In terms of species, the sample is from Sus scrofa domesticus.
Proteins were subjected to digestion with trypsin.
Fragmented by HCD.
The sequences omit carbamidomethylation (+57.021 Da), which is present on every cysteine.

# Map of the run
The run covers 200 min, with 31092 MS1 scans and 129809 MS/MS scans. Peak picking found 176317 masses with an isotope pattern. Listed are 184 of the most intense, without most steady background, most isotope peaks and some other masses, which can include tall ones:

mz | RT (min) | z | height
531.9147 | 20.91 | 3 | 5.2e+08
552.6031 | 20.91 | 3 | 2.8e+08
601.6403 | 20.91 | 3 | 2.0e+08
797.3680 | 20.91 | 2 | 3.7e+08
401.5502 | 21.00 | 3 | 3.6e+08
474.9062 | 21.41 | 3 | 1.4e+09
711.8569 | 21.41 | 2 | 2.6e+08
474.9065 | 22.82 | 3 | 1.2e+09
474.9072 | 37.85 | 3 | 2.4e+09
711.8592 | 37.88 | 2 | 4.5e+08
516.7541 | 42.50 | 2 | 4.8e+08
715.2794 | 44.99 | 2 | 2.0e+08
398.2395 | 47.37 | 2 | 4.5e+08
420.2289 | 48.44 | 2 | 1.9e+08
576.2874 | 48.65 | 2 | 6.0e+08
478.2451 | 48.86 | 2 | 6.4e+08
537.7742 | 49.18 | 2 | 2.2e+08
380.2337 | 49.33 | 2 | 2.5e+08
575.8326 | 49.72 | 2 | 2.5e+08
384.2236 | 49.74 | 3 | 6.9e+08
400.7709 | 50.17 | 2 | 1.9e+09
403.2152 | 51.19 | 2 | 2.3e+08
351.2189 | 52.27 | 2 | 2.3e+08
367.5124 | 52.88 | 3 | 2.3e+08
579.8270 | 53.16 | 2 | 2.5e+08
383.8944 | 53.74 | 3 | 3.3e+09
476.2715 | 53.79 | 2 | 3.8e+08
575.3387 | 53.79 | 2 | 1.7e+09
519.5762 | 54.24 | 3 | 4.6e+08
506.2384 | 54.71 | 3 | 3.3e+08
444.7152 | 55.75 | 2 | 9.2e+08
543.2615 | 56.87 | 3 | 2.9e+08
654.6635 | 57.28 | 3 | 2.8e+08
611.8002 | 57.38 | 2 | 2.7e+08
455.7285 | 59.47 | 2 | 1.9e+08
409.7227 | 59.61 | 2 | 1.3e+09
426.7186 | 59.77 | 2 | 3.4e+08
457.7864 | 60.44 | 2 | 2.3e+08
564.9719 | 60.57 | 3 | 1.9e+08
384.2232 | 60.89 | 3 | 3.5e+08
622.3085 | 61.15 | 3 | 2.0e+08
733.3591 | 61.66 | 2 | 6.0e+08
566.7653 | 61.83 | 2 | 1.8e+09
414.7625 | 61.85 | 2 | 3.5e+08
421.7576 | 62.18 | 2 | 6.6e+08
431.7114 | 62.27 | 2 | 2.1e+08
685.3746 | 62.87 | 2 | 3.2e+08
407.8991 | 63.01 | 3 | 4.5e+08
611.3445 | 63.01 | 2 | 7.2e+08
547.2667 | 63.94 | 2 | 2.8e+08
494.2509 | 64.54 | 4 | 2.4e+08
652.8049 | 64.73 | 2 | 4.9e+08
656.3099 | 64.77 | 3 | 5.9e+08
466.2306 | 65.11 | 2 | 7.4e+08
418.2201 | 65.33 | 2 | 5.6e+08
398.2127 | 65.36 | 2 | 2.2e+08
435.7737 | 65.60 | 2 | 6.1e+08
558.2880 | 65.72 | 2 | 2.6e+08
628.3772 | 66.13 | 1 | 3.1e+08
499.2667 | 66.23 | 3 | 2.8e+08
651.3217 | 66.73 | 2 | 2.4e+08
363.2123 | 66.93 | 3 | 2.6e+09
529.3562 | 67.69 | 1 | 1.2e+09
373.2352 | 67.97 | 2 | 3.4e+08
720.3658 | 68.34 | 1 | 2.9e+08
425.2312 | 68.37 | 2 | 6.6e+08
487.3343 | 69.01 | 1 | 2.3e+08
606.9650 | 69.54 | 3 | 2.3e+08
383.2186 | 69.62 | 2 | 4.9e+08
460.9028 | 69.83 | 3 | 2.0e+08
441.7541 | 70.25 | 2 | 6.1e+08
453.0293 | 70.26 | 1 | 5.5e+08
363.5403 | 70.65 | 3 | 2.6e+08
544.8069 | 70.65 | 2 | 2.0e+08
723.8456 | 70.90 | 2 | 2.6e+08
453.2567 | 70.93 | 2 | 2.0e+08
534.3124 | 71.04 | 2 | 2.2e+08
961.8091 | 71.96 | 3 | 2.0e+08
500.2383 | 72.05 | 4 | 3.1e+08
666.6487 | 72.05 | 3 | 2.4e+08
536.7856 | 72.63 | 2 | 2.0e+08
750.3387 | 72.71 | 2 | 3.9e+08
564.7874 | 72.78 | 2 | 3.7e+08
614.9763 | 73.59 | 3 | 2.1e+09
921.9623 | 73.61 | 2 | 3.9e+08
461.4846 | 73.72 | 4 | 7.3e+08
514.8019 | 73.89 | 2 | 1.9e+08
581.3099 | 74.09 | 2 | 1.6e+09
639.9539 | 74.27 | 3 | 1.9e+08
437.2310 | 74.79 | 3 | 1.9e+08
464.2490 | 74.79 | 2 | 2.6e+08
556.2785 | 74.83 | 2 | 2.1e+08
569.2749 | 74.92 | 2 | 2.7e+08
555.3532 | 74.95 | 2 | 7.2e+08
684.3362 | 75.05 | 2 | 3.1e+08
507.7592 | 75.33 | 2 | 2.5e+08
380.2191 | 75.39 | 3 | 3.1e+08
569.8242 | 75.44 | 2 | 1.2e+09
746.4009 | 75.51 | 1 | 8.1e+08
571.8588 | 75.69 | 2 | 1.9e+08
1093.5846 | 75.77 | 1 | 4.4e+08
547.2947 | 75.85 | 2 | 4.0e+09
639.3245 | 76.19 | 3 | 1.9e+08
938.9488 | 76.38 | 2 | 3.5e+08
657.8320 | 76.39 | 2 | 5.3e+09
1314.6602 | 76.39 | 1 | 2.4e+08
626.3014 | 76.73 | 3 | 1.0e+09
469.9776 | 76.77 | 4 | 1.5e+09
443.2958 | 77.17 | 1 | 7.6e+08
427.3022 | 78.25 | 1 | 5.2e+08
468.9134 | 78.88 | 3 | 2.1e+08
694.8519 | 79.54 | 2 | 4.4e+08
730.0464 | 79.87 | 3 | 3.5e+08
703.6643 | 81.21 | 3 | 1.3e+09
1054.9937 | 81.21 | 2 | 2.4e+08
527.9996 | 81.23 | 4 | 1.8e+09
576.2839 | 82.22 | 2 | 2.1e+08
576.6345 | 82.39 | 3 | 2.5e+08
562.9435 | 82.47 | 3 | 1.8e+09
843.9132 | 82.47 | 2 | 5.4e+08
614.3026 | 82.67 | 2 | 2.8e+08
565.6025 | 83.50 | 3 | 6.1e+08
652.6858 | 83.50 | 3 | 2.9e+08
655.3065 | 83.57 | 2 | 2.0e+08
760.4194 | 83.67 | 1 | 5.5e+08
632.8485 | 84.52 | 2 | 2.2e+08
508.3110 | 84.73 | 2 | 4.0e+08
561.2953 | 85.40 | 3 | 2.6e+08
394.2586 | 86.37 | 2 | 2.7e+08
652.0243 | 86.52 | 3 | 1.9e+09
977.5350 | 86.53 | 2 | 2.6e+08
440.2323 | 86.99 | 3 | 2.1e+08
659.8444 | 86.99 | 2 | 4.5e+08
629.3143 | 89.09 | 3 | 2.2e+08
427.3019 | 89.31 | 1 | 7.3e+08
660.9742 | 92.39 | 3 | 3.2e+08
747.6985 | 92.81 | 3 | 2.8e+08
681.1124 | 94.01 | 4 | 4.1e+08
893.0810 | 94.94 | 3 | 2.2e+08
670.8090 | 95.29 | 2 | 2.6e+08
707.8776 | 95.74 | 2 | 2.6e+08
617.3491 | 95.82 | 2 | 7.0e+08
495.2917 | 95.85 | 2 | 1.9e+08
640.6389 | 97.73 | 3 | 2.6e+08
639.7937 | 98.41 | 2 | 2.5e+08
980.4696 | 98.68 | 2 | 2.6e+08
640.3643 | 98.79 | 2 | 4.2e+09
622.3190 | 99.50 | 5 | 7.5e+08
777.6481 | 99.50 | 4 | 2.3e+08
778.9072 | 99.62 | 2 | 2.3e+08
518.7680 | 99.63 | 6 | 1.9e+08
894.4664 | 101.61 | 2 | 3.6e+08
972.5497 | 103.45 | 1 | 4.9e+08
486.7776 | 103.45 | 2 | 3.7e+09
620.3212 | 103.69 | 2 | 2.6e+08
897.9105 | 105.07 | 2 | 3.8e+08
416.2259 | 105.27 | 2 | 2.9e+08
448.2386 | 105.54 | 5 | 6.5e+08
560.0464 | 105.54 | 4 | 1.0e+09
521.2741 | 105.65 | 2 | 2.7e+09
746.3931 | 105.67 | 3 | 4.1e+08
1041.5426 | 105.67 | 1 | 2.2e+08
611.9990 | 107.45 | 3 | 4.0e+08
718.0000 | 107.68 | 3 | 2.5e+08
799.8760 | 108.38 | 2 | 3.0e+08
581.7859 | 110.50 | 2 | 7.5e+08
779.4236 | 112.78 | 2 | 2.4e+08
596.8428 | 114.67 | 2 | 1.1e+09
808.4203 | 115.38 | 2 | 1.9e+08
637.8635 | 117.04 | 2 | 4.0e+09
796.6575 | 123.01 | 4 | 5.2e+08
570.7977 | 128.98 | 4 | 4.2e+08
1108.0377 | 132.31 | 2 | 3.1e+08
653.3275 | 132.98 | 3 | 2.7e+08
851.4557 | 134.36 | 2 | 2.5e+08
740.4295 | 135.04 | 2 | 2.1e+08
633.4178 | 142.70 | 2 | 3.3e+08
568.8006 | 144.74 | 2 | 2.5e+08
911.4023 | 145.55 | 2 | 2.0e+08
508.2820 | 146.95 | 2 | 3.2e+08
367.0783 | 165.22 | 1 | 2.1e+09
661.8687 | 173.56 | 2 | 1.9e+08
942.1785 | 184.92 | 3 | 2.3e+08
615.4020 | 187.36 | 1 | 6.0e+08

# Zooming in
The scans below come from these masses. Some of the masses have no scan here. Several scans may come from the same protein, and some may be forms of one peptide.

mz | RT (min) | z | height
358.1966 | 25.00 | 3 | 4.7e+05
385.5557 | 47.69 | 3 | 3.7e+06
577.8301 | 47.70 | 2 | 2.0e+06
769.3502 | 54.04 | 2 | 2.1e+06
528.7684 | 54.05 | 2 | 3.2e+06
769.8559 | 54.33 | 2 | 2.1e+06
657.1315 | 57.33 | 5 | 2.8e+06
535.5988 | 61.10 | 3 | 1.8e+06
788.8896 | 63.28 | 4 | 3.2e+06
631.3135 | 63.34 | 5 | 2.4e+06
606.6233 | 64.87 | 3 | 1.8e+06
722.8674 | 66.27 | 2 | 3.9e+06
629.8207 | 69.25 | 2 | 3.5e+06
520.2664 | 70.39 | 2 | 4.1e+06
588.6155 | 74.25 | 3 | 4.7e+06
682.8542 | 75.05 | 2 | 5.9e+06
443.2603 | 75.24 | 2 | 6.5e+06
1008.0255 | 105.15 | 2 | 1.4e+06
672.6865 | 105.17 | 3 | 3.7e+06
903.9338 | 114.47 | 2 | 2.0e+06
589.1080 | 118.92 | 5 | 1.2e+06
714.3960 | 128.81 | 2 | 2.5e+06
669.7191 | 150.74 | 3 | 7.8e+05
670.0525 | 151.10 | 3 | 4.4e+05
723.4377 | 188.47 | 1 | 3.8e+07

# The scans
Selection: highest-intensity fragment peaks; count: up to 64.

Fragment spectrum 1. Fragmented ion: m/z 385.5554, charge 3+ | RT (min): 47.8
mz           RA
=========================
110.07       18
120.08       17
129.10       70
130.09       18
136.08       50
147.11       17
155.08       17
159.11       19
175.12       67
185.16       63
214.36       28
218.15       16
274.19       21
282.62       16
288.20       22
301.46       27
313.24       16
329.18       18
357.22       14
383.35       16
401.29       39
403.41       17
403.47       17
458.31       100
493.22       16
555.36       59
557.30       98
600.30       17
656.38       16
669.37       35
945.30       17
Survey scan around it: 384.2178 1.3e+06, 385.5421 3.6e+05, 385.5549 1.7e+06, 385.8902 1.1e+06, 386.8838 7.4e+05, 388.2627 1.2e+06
Rank 1: KVEQDPGLLR (confidence 99%)
Source protein: Envoplakin (EVPL, A0A8D1AG11)
Matched peaks:
* 175.12 = y1
* 288.20 = y2
* 357.22 = b3
* 401.29 = y3
* 458.31 = y4
* 555.36 = y5
* 600.30 = b5

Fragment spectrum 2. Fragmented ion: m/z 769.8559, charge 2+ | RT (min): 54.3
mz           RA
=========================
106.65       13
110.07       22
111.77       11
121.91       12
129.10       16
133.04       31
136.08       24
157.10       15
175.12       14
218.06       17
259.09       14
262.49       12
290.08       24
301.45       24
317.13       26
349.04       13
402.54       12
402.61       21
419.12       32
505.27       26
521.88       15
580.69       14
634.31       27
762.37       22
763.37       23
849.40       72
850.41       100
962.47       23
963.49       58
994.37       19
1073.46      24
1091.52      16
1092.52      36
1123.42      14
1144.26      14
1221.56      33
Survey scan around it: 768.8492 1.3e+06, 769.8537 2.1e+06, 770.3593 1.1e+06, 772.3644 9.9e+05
Rank 1: VGCEELSQETQTR as its M+2 isotope (confidence 99%)
Source protein: Envoplakin (EVPL, A0A8D1AG11)
Matched peaks:
* 129.10 = a2
* 133.04 = immonium C(cam)
* 157.10 = b2
* 175.12 = y1
* 317.13 = b3
* 419.12 = int(CEE)
* 505.27 = y4
* 634.31 = y5
* 762.37 = y6
* 763.37 = y6 M+1
* 849.40 = y7
* 850.41 = y7 M+1
* 1091.52 = y9
* 1092.52 = y9 M+1

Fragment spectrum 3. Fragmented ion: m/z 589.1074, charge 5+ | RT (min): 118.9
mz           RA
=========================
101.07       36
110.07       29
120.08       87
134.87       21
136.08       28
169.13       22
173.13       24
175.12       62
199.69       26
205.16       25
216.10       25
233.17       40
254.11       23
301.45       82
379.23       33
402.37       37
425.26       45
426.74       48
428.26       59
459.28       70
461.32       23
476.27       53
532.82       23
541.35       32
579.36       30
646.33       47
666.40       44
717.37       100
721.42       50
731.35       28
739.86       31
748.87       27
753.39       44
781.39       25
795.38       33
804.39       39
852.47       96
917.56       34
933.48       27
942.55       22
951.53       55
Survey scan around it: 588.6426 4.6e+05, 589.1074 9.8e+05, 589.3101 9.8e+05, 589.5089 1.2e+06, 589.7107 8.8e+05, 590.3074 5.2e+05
Rank 1: EVTHIERDPSLDSQAAQLVGEIQHLR (confidence 90%)
Source protein: Envoplakin (EVPL, A0A8D1AG11)
Matched peaks:
* 101.07 = immonium Q
* 110.07 = immonium H
* 175.12 = y1
* 425.26 = y3
* 426.74 = y7 2+
* 476.27 = y8 2+
* 532.82 = y9 2+
* 666.40 = y5
* 731.35 = b13-H2O 2+
* 795.38 = b14-H2O 2+
* 804.39 = b14 2+
* 852.47 = y7
* 951.53 = y8

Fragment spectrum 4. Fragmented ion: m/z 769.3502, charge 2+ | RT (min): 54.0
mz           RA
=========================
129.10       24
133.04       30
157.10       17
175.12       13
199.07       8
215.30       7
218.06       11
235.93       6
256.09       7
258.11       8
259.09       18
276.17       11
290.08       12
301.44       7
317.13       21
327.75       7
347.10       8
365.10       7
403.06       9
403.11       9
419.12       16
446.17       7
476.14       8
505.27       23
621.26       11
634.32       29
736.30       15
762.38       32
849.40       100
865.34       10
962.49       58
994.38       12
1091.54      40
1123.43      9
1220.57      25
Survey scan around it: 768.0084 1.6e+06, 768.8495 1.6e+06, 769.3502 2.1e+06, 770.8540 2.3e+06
Rank 1: VGCEELSQETQTR as its M+1 isotope (confidence 99%)
Source protein: Envoplakin (EVPL, A0A8D1AG11)
Matched peaks:
* 129.10 = a2
* 133.04 = immonium C(cam)
* 157.10 = b2
* 175.12 = y1
* 218.06 = int(GC)
* 258.11 = int(QE)
* 259.09 = int(EE)
* 276.17 = y2
* 290.08 = int(CE)
* 317.13 = b3
* 347.10 = int(GCE)
* 419.12 = int(CEE)
* 446.17 = b4
* 476.14 = int(GCEE)
* 505.27 = y4
* 634.32 = y5
* 762.38 = y6
* 849.40 = y7
* 962.49 = y8
* 1091.54 = y9
* 1220.57 = y10

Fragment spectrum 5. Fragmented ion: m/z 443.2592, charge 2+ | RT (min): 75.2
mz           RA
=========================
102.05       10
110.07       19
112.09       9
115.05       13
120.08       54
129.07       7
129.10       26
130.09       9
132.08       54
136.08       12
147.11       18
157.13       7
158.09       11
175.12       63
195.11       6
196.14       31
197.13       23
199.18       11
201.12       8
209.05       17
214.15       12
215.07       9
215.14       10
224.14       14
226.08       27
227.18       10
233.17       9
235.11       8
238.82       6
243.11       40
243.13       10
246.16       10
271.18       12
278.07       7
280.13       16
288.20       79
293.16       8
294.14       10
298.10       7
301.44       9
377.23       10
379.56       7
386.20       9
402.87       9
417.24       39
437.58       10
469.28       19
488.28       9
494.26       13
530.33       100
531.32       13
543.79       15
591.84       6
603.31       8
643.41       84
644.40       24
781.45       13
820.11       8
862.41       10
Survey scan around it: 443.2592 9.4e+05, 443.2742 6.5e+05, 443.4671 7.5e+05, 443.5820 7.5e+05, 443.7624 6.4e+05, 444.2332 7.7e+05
Rank 1: NQLLELR (confidence 99%)
Source protein: Envoplakin (EVPL, A0A8D1AG11)
Matched peaks:
* 102.05 = immonium E
* 112.09 = immonium R-NH3
* 158.09 = y1-NH3
* 175.12 = y1
* 199.18 = int(LL-CO)
* 215.14 = int(LE-CO)
* 226.08 = b2-NH3
* 227.18 = int(LL)
* 243.11 = b2
* 243.13 = int(LE)
* 271.18 = y2-NH3
* 288.20 = y2
* 377.23 = y6-H2O 2+
* 417.24 = y3
* 469.28 = b4
* 530.33 = y4
* 643.41 = y5

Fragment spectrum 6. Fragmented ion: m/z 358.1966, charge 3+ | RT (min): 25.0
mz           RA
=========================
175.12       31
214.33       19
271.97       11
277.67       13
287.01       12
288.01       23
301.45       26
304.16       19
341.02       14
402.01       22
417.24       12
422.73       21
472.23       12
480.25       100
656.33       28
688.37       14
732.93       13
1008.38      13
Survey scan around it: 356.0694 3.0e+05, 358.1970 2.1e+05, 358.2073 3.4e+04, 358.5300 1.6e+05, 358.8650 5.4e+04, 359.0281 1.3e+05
Rank 1: IDRAEALER (confidence 98%)
Source protein: Envoplakin (EVPL, A0A8D1AG11)
Matched peaks:
* 175.12 = y1
* 304.16 = y2
* 417.24 = y3
* 422.73 = y7 2+
* 480.25 = y8 2+
* 656.33 = b6
* 688.37 = y6

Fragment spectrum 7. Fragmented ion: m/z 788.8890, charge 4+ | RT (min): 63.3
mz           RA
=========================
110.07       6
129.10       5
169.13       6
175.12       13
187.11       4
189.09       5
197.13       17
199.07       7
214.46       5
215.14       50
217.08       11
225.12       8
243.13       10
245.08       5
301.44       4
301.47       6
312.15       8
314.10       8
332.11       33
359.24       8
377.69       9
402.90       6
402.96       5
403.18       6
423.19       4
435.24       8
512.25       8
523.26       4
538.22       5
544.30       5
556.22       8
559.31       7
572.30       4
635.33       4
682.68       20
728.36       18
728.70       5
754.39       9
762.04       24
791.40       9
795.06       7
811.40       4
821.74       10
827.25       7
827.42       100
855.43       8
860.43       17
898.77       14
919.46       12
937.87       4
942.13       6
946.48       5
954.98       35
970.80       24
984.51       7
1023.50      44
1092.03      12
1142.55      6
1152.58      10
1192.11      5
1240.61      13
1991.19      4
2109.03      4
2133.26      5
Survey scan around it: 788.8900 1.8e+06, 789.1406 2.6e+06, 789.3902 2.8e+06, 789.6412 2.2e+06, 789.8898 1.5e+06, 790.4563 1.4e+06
Rank 1: ELSEDVPVTHHAQQGSERPAPAGAEAEALR (confidence 99%)
Source protein: Envoplakin (EVPL, A0A8D1AG11)
Matched peaks:
* 110.07 = immonium H
* 169.13 = int(VP-CO)
* 175.12 = y1
* 189.09 = int(SE-CO)
* 197.13 = int(VP)
* 199.07 = int(SE-H2O)
* 215.14 = a2
* 217.08 = int(SE)
* 225.12 = b2-H2O
* 243.13 = b2
* 245.08 = int(ED)
* 312.15 = b3-H2O
* 314.10 = int(SED-H2O)
* 332.11 = int(SED)
* 359.24 = y3
* 556.22 = b5-H2O
* 559.31 = y5
* 572.30 = int(PVTHH)
* 682.68 = y20 3+
* 728.36 = y21 3+
* 754.39 = y15-NH3 2+
* 762.04 = y22 3+
* 791.40 = y16 2+
* 795.06 = y23 3+
* 827.42 = y24 3+
* 855.43 = y17 2+
* 860.43 = y25 3+
* 898.77 = y26 3+
* 919.46 = y18 2+
* 946.48 = y19-NH3 2+
* 954.98 = y19 2+
* 970.80 = y28 3+
* 984.51 = y10
* 1023.50 = y20 2+
* 1092.03 = y21 2+
* 1142.55 = y22 2+
* 1152.58 = y12
* 1192.11 = y23 2+
* 1240.61 = y24 2+

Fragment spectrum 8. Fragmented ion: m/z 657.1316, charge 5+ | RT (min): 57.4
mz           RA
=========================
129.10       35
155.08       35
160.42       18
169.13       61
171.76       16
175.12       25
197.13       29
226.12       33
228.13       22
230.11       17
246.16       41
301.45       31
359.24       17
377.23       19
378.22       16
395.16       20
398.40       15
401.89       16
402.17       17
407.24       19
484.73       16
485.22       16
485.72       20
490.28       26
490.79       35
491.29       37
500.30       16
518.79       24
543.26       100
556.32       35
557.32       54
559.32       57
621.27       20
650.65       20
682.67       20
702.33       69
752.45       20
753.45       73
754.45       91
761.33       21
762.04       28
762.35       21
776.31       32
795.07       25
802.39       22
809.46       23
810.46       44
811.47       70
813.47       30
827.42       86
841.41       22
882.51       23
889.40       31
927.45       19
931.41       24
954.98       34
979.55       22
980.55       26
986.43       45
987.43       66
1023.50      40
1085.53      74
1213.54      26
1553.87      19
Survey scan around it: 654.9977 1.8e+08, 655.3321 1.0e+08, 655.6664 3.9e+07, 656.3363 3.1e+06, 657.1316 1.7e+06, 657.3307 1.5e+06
Rank 1: KELSEDVPVTHHAQQGSERPAPAGAEAEALR as its M+1 isotope (confidence 90%)
Source protein: Envoplakin (EVPL, A0A8D1AG11)
Matched peaks:
* 175.12 = y1
* 359.24 = y3
* 559.32 = y5
* 682.67 = y20 3+
* 702.33 = b6
* 762.04 = y22 3+
* 795.07 = y23 3+
* 827.42 = y24 3+
* 841.41 = b24 3+
* 954.98 = y19 2+
* 1023.50 = y20 2+

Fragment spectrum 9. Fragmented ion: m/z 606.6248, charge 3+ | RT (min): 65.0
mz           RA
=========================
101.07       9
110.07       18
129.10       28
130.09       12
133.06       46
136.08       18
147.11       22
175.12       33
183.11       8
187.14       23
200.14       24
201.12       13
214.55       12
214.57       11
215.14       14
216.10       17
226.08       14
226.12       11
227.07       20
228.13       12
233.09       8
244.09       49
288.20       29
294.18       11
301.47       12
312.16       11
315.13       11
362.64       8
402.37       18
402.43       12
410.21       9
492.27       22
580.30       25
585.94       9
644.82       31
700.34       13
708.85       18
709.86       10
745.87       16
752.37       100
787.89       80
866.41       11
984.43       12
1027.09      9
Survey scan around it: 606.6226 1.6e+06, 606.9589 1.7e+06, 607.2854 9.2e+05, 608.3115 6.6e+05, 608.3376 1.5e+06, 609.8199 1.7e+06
Rank 1: DQASQECGQLRQELR (confidence 99%)
Source protein: Envoplakin (EVPL, A0A8D1AG11)
Matched peaks:
* 101.07 = immonium Q
* 175.12 = y1
* 216.10 = a2
* 226.08 = b2-H2O
* 227.07 = b2-NH3
* 244.09 = b2
* 288.20 = y2
* 315.13 = b3
* 580.30 = y9 2+
* 644.82 = y10 2+
* 700.34 = y11-NH3 2+
* 708.85 = y11 2+
* 752.37 = y12 2+
* 787.89 = y13 2+

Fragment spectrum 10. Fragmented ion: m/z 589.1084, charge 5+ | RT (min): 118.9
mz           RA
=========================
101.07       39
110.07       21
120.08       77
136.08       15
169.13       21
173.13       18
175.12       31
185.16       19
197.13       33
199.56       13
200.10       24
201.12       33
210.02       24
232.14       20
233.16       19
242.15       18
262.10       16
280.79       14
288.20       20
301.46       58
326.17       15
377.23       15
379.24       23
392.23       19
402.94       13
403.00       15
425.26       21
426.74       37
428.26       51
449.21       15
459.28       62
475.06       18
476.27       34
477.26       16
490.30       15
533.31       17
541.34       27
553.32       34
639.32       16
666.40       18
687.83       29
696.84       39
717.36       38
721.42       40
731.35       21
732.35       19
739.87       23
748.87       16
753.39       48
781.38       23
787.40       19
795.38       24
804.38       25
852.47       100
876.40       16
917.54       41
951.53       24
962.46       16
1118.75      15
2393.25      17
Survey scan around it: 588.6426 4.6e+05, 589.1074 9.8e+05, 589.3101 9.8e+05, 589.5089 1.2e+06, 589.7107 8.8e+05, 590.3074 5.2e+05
Same precursor as scan 3 and at about the same time. The peaks in common include scan 3's b14 2+, y1, y3, y5, y7, y7 2+, y8 and y8 2+.
Rank 1: EVTHIERDPSLDSQAAQLVGEIQHLR (confidence 90%)
Source protein: Envoplakin (EVPL, A0A8D1AG11)
Matched peaks:
* 101.07 = immonium Q
* 110.07 = immonium H
* 175.12 = y1
* 201.12 = a2
* 288.20 = y2
* 425.26 = y3
* 426.74 = y7 2+
* 449.21 = b4-H2O
* 476.27 = y8 2+
* 553.32 = y4
* 666.40 = y5
* 687.83 = b12-H2O 2+
* 696.84 = b12 2+
* 731.35 = b13-H2O 2+
* 795.38 = b14-H2O 2+
* 804.38 = b14 2+
* 852.47 = y7
* 951.53 = y8
* 962.46 = b8-H2O

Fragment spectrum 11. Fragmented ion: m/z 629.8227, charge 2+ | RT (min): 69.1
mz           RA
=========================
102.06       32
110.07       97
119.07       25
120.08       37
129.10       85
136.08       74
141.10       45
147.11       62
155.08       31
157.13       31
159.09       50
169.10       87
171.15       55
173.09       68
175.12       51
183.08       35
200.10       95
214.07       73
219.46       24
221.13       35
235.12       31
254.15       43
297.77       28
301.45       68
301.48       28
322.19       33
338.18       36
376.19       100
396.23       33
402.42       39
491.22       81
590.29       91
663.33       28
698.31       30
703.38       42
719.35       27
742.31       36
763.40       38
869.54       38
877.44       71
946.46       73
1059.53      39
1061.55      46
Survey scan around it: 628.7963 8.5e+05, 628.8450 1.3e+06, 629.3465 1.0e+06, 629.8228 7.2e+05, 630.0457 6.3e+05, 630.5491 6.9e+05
Rank 1: AQLNELVN(+0.98)GSGR (confidence 99%)
Source protein: Envoplakin (EVPL, A0A8D1AG11)
Matched peaks:
* 102.06 = immonium E
* 175.12 = y1
* 183.08 = b2-NH3
* 200.10 = b2
* 376.19 = y4
* 491.22 = y5
* 590.29 = y6
* 703.38 = y7
* 946.46 = y9
* 1059.53 = y10

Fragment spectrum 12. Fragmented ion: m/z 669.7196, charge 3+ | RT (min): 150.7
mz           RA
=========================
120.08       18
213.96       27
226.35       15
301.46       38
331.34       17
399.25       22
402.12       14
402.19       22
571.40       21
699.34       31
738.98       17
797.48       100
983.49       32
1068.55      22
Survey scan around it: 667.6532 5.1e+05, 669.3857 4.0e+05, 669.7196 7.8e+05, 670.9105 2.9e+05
Rank 1: RGGVEEAVGQLLPELAVLR as its M+1 isotope (confidence 60%)
Source protein: Envoplakin (EVPL, A0A8D1AG11), if the peptide is right
Matched peaks:
* 399.25 = y7 2+
* 571.40 = y5
* 699.34 = b7
* 797.48 = y7
* 983.49 = b10

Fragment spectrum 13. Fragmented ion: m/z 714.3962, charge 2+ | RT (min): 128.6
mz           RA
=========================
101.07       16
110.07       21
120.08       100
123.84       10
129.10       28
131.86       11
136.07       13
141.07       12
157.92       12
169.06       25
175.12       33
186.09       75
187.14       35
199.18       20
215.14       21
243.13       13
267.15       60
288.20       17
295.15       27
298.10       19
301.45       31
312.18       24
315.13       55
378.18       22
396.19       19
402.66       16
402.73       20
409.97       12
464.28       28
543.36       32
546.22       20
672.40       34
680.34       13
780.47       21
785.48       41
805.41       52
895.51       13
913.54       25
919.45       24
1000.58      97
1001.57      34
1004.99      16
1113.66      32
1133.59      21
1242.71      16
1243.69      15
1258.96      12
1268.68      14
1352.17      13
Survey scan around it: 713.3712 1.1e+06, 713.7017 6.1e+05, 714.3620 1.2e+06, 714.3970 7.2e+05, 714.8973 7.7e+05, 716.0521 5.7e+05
Rank 1: GQELSQLEAAILR (confidence 99%)
Source protein: Envoplakin (EVPL, A0A8D1AG11)
Matched peaks:
* 101.07 = immonium Q
* 169.06 = b2-NH3
* 175.12 = y1
* 186.09 = b2
* 288.20 = y2
* 298.10 = b3-NH3
* 315.13 = b3
* 543.36 = y5
* 672.40 = y6
* 785.48 = y7
* 913.54 = y8
* 1000.58 = y9
* 1113.66 = y10
* 1242.71 = y11

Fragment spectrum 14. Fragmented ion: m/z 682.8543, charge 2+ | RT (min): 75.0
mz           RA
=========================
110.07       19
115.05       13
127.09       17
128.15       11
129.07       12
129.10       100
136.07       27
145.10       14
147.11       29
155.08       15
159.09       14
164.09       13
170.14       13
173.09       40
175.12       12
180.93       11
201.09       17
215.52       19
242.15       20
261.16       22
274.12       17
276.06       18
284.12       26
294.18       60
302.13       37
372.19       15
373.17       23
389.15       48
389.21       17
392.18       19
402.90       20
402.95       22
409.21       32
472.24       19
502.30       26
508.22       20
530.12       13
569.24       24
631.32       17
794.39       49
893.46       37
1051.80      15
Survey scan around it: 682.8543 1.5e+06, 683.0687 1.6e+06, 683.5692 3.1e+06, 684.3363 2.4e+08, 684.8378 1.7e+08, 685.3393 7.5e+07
Rank 1: ATEAVVYELQNK (confidence 99%)
Source protein: Envoplakin (EVPL, A0A8D1AG11)
Matched peaks:
* 129.10 = y1-H2O
* 136.07 = immonium Y
* 145.10 = a2
* 147.11 = y1
* 155.08 = b2-H2O
* 173.09 = b2
* 261.16 = y2
* 284.12 = b3-H2O
* 302.13 = b3
* 372.19 = y3-NH3
* 373.17 = b4
* 389.21 = y3
* 392.18 = int(VYE)
* 472.24 = b5
* 502.30 = y4
* 794.39 = y6
* 893.46 = y7

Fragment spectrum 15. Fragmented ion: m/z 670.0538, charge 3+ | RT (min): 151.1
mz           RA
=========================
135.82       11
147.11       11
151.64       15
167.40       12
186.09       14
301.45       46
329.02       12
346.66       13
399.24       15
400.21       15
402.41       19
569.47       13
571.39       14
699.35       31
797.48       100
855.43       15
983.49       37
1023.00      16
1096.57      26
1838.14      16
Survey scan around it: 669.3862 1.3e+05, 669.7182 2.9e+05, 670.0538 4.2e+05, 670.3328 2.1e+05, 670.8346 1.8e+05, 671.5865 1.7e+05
Rank 1: RGGVEEAVGQLLPELAVLR as its M+2 isotope (confidence 90%)
Source protein: Envoplakin (EVPL, A0A8D1AG11)
Matched peaks:
* 186.09 = int(GQ)
* 399.24 = y7 2+
* 571.39 = y5
* 699.35 = b7
* 797.48 = y7
* 855.43 = b9
* 983.49 = b10
* 1096.57 = b11

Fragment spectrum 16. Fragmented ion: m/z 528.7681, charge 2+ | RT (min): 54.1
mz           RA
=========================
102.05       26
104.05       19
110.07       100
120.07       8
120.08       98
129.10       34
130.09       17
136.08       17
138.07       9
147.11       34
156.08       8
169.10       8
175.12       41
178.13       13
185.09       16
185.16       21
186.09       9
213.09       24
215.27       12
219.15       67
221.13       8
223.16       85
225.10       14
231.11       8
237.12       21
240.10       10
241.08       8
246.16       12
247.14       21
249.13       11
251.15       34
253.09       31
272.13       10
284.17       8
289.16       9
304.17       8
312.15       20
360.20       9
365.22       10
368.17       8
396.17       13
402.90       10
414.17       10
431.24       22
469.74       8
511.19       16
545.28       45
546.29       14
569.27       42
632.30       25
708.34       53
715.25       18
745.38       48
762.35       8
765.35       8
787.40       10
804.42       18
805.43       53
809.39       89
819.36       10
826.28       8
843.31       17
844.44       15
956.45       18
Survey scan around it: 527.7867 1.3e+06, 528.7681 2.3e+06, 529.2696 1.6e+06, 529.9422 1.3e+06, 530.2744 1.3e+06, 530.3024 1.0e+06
Rank 1: VFTYNAANR as its M+1 isotope (confidence 90%)
Matched peaks:
* 120.08 = immonium F
* 136.08 = immonium Y
* 175.12 = y1
* 219.15 = a2
* 247.14 = b2
* 272.13 = y2-NH3
* 289.16 = y2
* 360.20 = y3
* 431.24 = y4
* 469.74 = y8-H2O 2+
* 545.28 = y5
* 708.34 = y6
* 809.39 = y7
* 956.45 = y8

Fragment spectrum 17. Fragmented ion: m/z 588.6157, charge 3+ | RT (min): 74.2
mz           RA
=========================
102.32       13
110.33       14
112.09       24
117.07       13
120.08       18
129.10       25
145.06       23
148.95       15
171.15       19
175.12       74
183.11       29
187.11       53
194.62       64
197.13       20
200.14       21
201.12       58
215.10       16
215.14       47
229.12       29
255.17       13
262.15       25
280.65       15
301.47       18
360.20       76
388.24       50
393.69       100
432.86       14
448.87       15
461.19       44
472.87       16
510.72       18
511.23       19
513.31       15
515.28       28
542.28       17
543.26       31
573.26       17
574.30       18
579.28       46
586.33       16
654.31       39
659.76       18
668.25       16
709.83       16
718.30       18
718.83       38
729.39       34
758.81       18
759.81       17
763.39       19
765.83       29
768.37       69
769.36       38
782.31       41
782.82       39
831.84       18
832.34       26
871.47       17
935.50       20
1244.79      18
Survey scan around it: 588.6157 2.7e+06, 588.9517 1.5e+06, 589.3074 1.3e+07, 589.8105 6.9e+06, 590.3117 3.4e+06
Rank 1: EVVECFRDPQLESR (confidence 99%)
Source protein: Envoplakin (EVPL, A0A8D1AG11)
Matched peaks:
* 112.09 = immonium R-NH3
* 120.08 = immonium F
* 175.12 = y1
* 201.12 = a2
* 229.12 = b2
* 262.15 = y2
* 574.30 = y9 2+
* 654.31 = y10 2+
* 709.83 = y11-H2O 2+
* 718.83 = y11 2+
* 729.39 = y6
* 768.37 = y12 2+

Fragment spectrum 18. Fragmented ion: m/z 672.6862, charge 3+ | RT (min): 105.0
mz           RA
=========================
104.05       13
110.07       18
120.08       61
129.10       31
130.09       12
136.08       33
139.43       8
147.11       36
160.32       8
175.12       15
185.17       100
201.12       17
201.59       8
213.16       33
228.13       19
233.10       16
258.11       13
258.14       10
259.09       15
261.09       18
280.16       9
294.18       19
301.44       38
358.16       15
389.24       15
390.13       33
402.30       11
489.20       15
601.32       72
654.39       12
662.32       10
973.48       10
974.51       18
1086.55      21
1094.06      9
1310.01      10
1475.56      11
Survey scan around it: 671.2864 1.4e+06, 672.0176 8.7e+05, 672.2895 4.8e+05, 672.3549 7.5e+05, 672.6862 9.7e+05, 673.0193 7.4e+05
Rank 1: IVMEEVVQLEKDPDLEK as its M+2 isotope (confidence 90%)
Source protein: Envoplakin (EVPL, A0A8D1AG11)
Matched peaks:
* 104.05 = immonium M
* 129.10 = y1-H2O
* 130.09 = y1-NH3
* 147.11 = y1
* 185.17 = a2
* 213.16 = b2
* 258.14 = y2-H2O
* 358.16 = int(EEV)
* 389.24 = y3
* 390.13 = int(MEE)
* 489.20 = int(VMEE)
* 601.32 = y5
* 973.48 = y8

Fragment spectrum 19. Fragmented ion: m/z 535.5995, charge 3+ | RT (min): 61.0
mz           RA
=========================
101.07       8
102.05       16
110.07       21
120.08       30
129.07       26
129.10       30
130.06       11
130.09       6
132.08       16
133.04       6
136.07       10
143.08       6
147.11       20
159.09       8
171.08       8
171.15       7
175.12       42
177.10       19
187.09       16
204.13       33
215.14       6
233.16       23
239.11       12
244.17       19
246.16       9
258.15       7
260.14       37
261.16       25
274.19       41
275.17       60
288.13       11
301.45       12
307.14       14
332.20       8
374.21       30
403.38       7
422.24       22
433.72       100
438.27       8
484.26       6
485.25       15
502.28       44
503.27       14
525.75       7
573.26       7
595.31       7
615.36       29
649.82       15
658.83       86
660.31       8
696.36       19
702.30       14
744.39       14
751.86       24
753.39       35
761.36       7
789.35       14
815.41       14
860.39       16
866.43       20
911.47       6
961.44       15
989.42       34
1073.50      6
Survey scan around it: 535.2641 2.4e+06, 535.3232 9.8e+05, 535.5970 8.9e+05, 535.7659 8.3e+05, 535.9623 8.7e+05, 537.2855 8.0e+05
Rank 1: TWSREEAELQQAR as its M+1 isotope (confidence 99%)
Source protein: Envoplakin (EVPL, A0A8D1AG11)
Matched peaks:
* 101.07 = immonium Q
* 102.05 = immonium E
* 159.09 = immonium W
* 175.12 = y1
* 246.16 = y2
* 260.14 = a2
* 288.13 = b2
* 374.21 = y3
* 484.26 = y4-H2O
* 485.25 = y4-NH3
* 502.28 = y4
* 615.36 = y5
* 649.82 = y11-H2O 2+
* 658.83 = y11 2+
* 660.31 = b5
* 744.39 = y6
* 751.86 = y12 2+
* 761.36 = a6
* 789.35 = b6
* 860.39 = b7
* 961.44 = a8
* 989.42 = b8
* 1073.50 = y9

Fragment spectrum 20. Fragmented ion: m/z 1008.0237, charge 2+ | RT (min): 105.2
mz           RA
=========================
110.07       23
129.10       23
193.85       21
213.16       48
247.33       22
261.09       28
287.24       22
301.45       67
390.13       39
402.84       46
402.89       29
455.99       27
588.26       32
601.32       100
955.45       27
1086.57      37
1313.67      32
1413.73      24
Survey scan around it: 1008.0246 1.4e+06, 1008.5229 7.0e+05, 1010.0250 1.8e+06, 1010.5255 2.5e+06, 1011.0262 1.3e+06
Rank 1: IVMEEVVQLEKDPDLEK as its M+1 isotope (confidence 60%)
Source protein: Envoplakin (EVPL, A0A8D1AG11), if the peptide is right
Matched peaks:
* 129.10 = y1-H2O
* 213.16 = b2
* 390.13 = int(MEE)
* 601.32 = y5
* 1086.57 = y9
* 1413.73 = b12

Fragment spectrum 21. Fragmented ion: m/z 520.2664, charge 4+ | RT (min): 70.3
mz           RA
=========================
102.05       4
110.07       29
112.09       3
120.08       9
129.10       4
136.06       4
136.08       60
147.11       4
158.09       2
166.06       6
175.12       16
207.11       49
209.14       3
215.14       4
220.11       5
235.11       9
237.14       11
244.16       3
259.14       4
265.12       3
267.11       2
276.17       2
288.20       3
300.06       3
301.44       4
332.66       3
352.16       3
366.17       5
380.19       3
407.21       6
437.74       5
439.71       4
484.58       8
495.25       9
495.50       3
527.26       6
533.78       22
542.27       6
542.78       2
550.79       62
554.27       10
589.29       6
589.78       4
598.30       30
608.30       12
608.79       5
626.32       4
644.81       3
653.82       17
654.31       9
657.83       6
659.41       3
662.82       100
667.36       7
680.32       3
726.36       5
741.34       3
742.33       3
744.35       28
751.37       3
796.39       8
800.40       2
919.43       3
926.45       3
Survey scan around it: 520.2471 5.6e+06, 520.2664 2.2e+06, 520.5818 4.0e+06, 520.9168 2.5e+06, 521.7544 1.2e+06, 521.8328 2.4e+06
Rank 1: VHEIFHVDPETEREIAR as its M+1 isotope (confidence 99%)
Source protein: Envoplakin (EVPL, A0A8D1AG11)
Matched peaks:
* 102.05 = immonium E
* 110.07 = immonium H
* 112.09 = immonium R-NH3
* 120.08 = immonium F
* 158.09 = y1-NH3
* 175.12 = y1
* 209.14 = a2
* 237.14 = b2
* 366.17 = b3
* 380.19 = int(HEI)
* 437.74 = y7 2+
* 484.58 = y12 3+
* 495.25 = y16 4+
* 495.50 = y16 4+ M+1
* 527.26 = int(HEIF)
* 542.27 = y9-NH3 2+
* 550.79 = y9 2+
* 608.30 = y10 2+
* 626.32 = b5
* 657.83 = y11 2+
* 726.36 = y12 2+
* 742.33 = int(PETERE)

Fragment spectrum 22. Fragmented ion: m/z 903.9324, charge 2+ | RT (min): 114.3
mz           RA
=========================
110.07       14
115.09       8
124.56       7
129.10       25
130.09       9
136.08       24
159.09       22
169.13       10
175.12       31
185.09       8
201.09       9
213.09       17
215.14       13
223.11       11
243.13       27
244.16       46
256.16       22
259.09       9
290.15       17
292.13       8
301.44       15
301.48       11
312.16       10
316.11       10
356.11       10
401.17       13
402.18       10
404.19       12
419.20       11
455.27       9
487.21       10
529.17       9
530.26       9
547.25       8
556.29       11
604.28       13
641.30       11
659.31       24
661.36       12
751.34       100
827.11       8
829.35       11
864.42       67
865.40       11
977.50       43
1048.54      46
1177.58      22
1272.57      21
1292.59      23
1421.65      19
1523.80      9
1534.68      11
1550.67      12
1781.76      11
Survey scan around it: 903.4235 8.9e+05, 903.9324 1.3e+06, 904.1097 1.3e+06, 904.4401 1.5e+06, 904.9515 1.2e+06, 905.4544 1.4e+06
Rank 1: AAIEEDEALLGFQEDR as its M+1 isotope (confidence 99%)
Source protein: Envoplakin (EVPL, A0A8D1AG11)
Matched peaks:
* 115.09 = a2
* 175.12 = y1
* 201.09 = int(EA)
* 215.14 = int(IE-CO)
* 243.13 = int(IE)
* 256.16 = b3
* 259.09 = int(EE)
* 290.15 = y2
* 316.11 = int(DEA)
* 547.25 = y4
* 751.34 = y6
* 829.35 = b8
* 864.42 = y7
* 977.50 = y8
* 1048.54 = y9
* 1177.58 = y10
* 1421.65 = y12
* 1550.67 = y13

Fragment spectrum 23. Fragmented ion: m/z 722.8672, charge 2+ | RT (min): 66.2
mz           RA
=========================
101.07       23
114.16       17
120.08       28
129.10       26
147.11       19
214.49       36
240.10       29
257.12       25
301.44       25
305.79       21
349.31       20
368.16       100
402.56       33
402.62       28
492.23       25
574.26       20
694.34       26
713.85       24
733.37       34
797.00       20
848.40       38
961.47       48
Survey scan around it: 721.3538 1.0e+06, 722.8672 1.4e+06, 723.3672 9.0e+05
Rank 1: QQQVIDLQEESK (confidence 99%)
Source protein: Envoplakin (EVPL, A0A8D1AG11)
Matched peaks:
* 101.07 = a1
* 129.10 = y1-H2O
* 147.11 = y1
* 240.10 = b2-NH3
* 257.12 = b2
* 368.16 = b3-NH3
* 492.23 = y4
* 733.37 = y6
* 848.40 = y7

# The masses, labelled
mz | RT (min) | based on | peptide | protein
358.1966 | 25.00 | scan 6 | IDRAEALER | EVPL
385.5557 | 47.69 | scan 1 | KVEQDPGLLR | EVPL
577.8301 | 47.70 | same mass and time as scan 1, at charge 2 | KVEQDPGLLR | EVPL
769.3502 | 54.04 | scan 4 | VGCEELSQETQTR as its M+1 isotope | EVPL
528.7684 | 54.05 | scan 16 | VFTYNAANR as its M+1 isotope | -
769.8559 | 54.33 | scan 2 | VGCEELSQETQTR as its M+2 isotope | EVPL
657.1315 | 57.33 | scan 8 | KELSEDVPVTHHAQQGSERPAPAGAEAEALR as its M+1 isotope | EVPL
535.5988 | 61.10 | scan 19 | TWSREEAELQQAR as its M+1 isotope | EVPL
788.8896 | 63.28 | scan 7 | ELSEDVPVTHHAQQGSERPAPAGAEAEALR | EVPL
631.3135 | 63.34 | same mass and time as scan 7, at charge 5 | ELSEDVPVTHHAQQGSERPAPAGAEAEALR | EVPL
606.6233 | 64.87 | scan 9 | DQASQECGQLRQELR | EVPL
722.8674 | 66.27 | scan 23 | QQQVIDLQEESK | EVPL
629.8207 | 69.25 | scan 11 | AQLNELVN(+0.98)GSGR | EVPL
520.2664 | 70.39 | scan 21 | VHEIFHVDPETEREIAR as its M+1 isotope | EVPL
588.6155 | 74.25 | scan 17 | EVVECFRDPQLESR | EVPL
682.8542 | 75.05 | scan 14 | ATEAVVYELQNK | EVPL
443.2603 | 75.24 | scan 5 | NQLLELR | EVPL
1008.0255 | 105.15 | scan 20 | IVMEEVVQLEKDPDLEK as its M+1 isotope (uncertain) | EVPL, if the peptide is right
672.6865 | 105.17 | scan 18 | IVMEEVVQLEKDPDLEK as its M+2 isotope | EVPL
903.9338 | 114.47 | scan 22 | AAIEEDEALLGFQEDR as its M+1 isotope | EVPL
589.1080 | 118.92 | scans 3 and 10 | EVTHIERDPSLDSQAAQLVGEIQHLR | EVPL
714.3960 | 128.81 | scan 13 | GQELSQLEAAILR | EVPL
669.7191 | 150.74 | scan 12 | RGGVEEAVGQLLPELAVLR as its M+1 isotope (uncertain) | EVPL, if the peptide is right
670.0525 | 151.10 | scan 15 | RGGVEEAVGQLLPELAVLR as its M+2 isotope | EVPL
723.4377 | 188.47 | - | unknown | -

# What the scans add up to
- Scans 1, 2, 3, 4, 5, 6, 7, 8, 9, 10, 11, 13, 14, 15, 17, 18, 19, 21, 22 and 23: 18 peptides of Envoplakin (EVPL, A0A8D1AG11). These scans cover residues 888-918, 940-946, 958-971, 1018-1043, 1141-1150, 1196-1212, 1224-1242, 1275-1286, 1346-1357, 1414-1429, 1460-1476, 1564-1600, 1607-1618, 1635-1647 and 1666-1678 of its 2033 residues. Scans 12 and 20 may belong here too.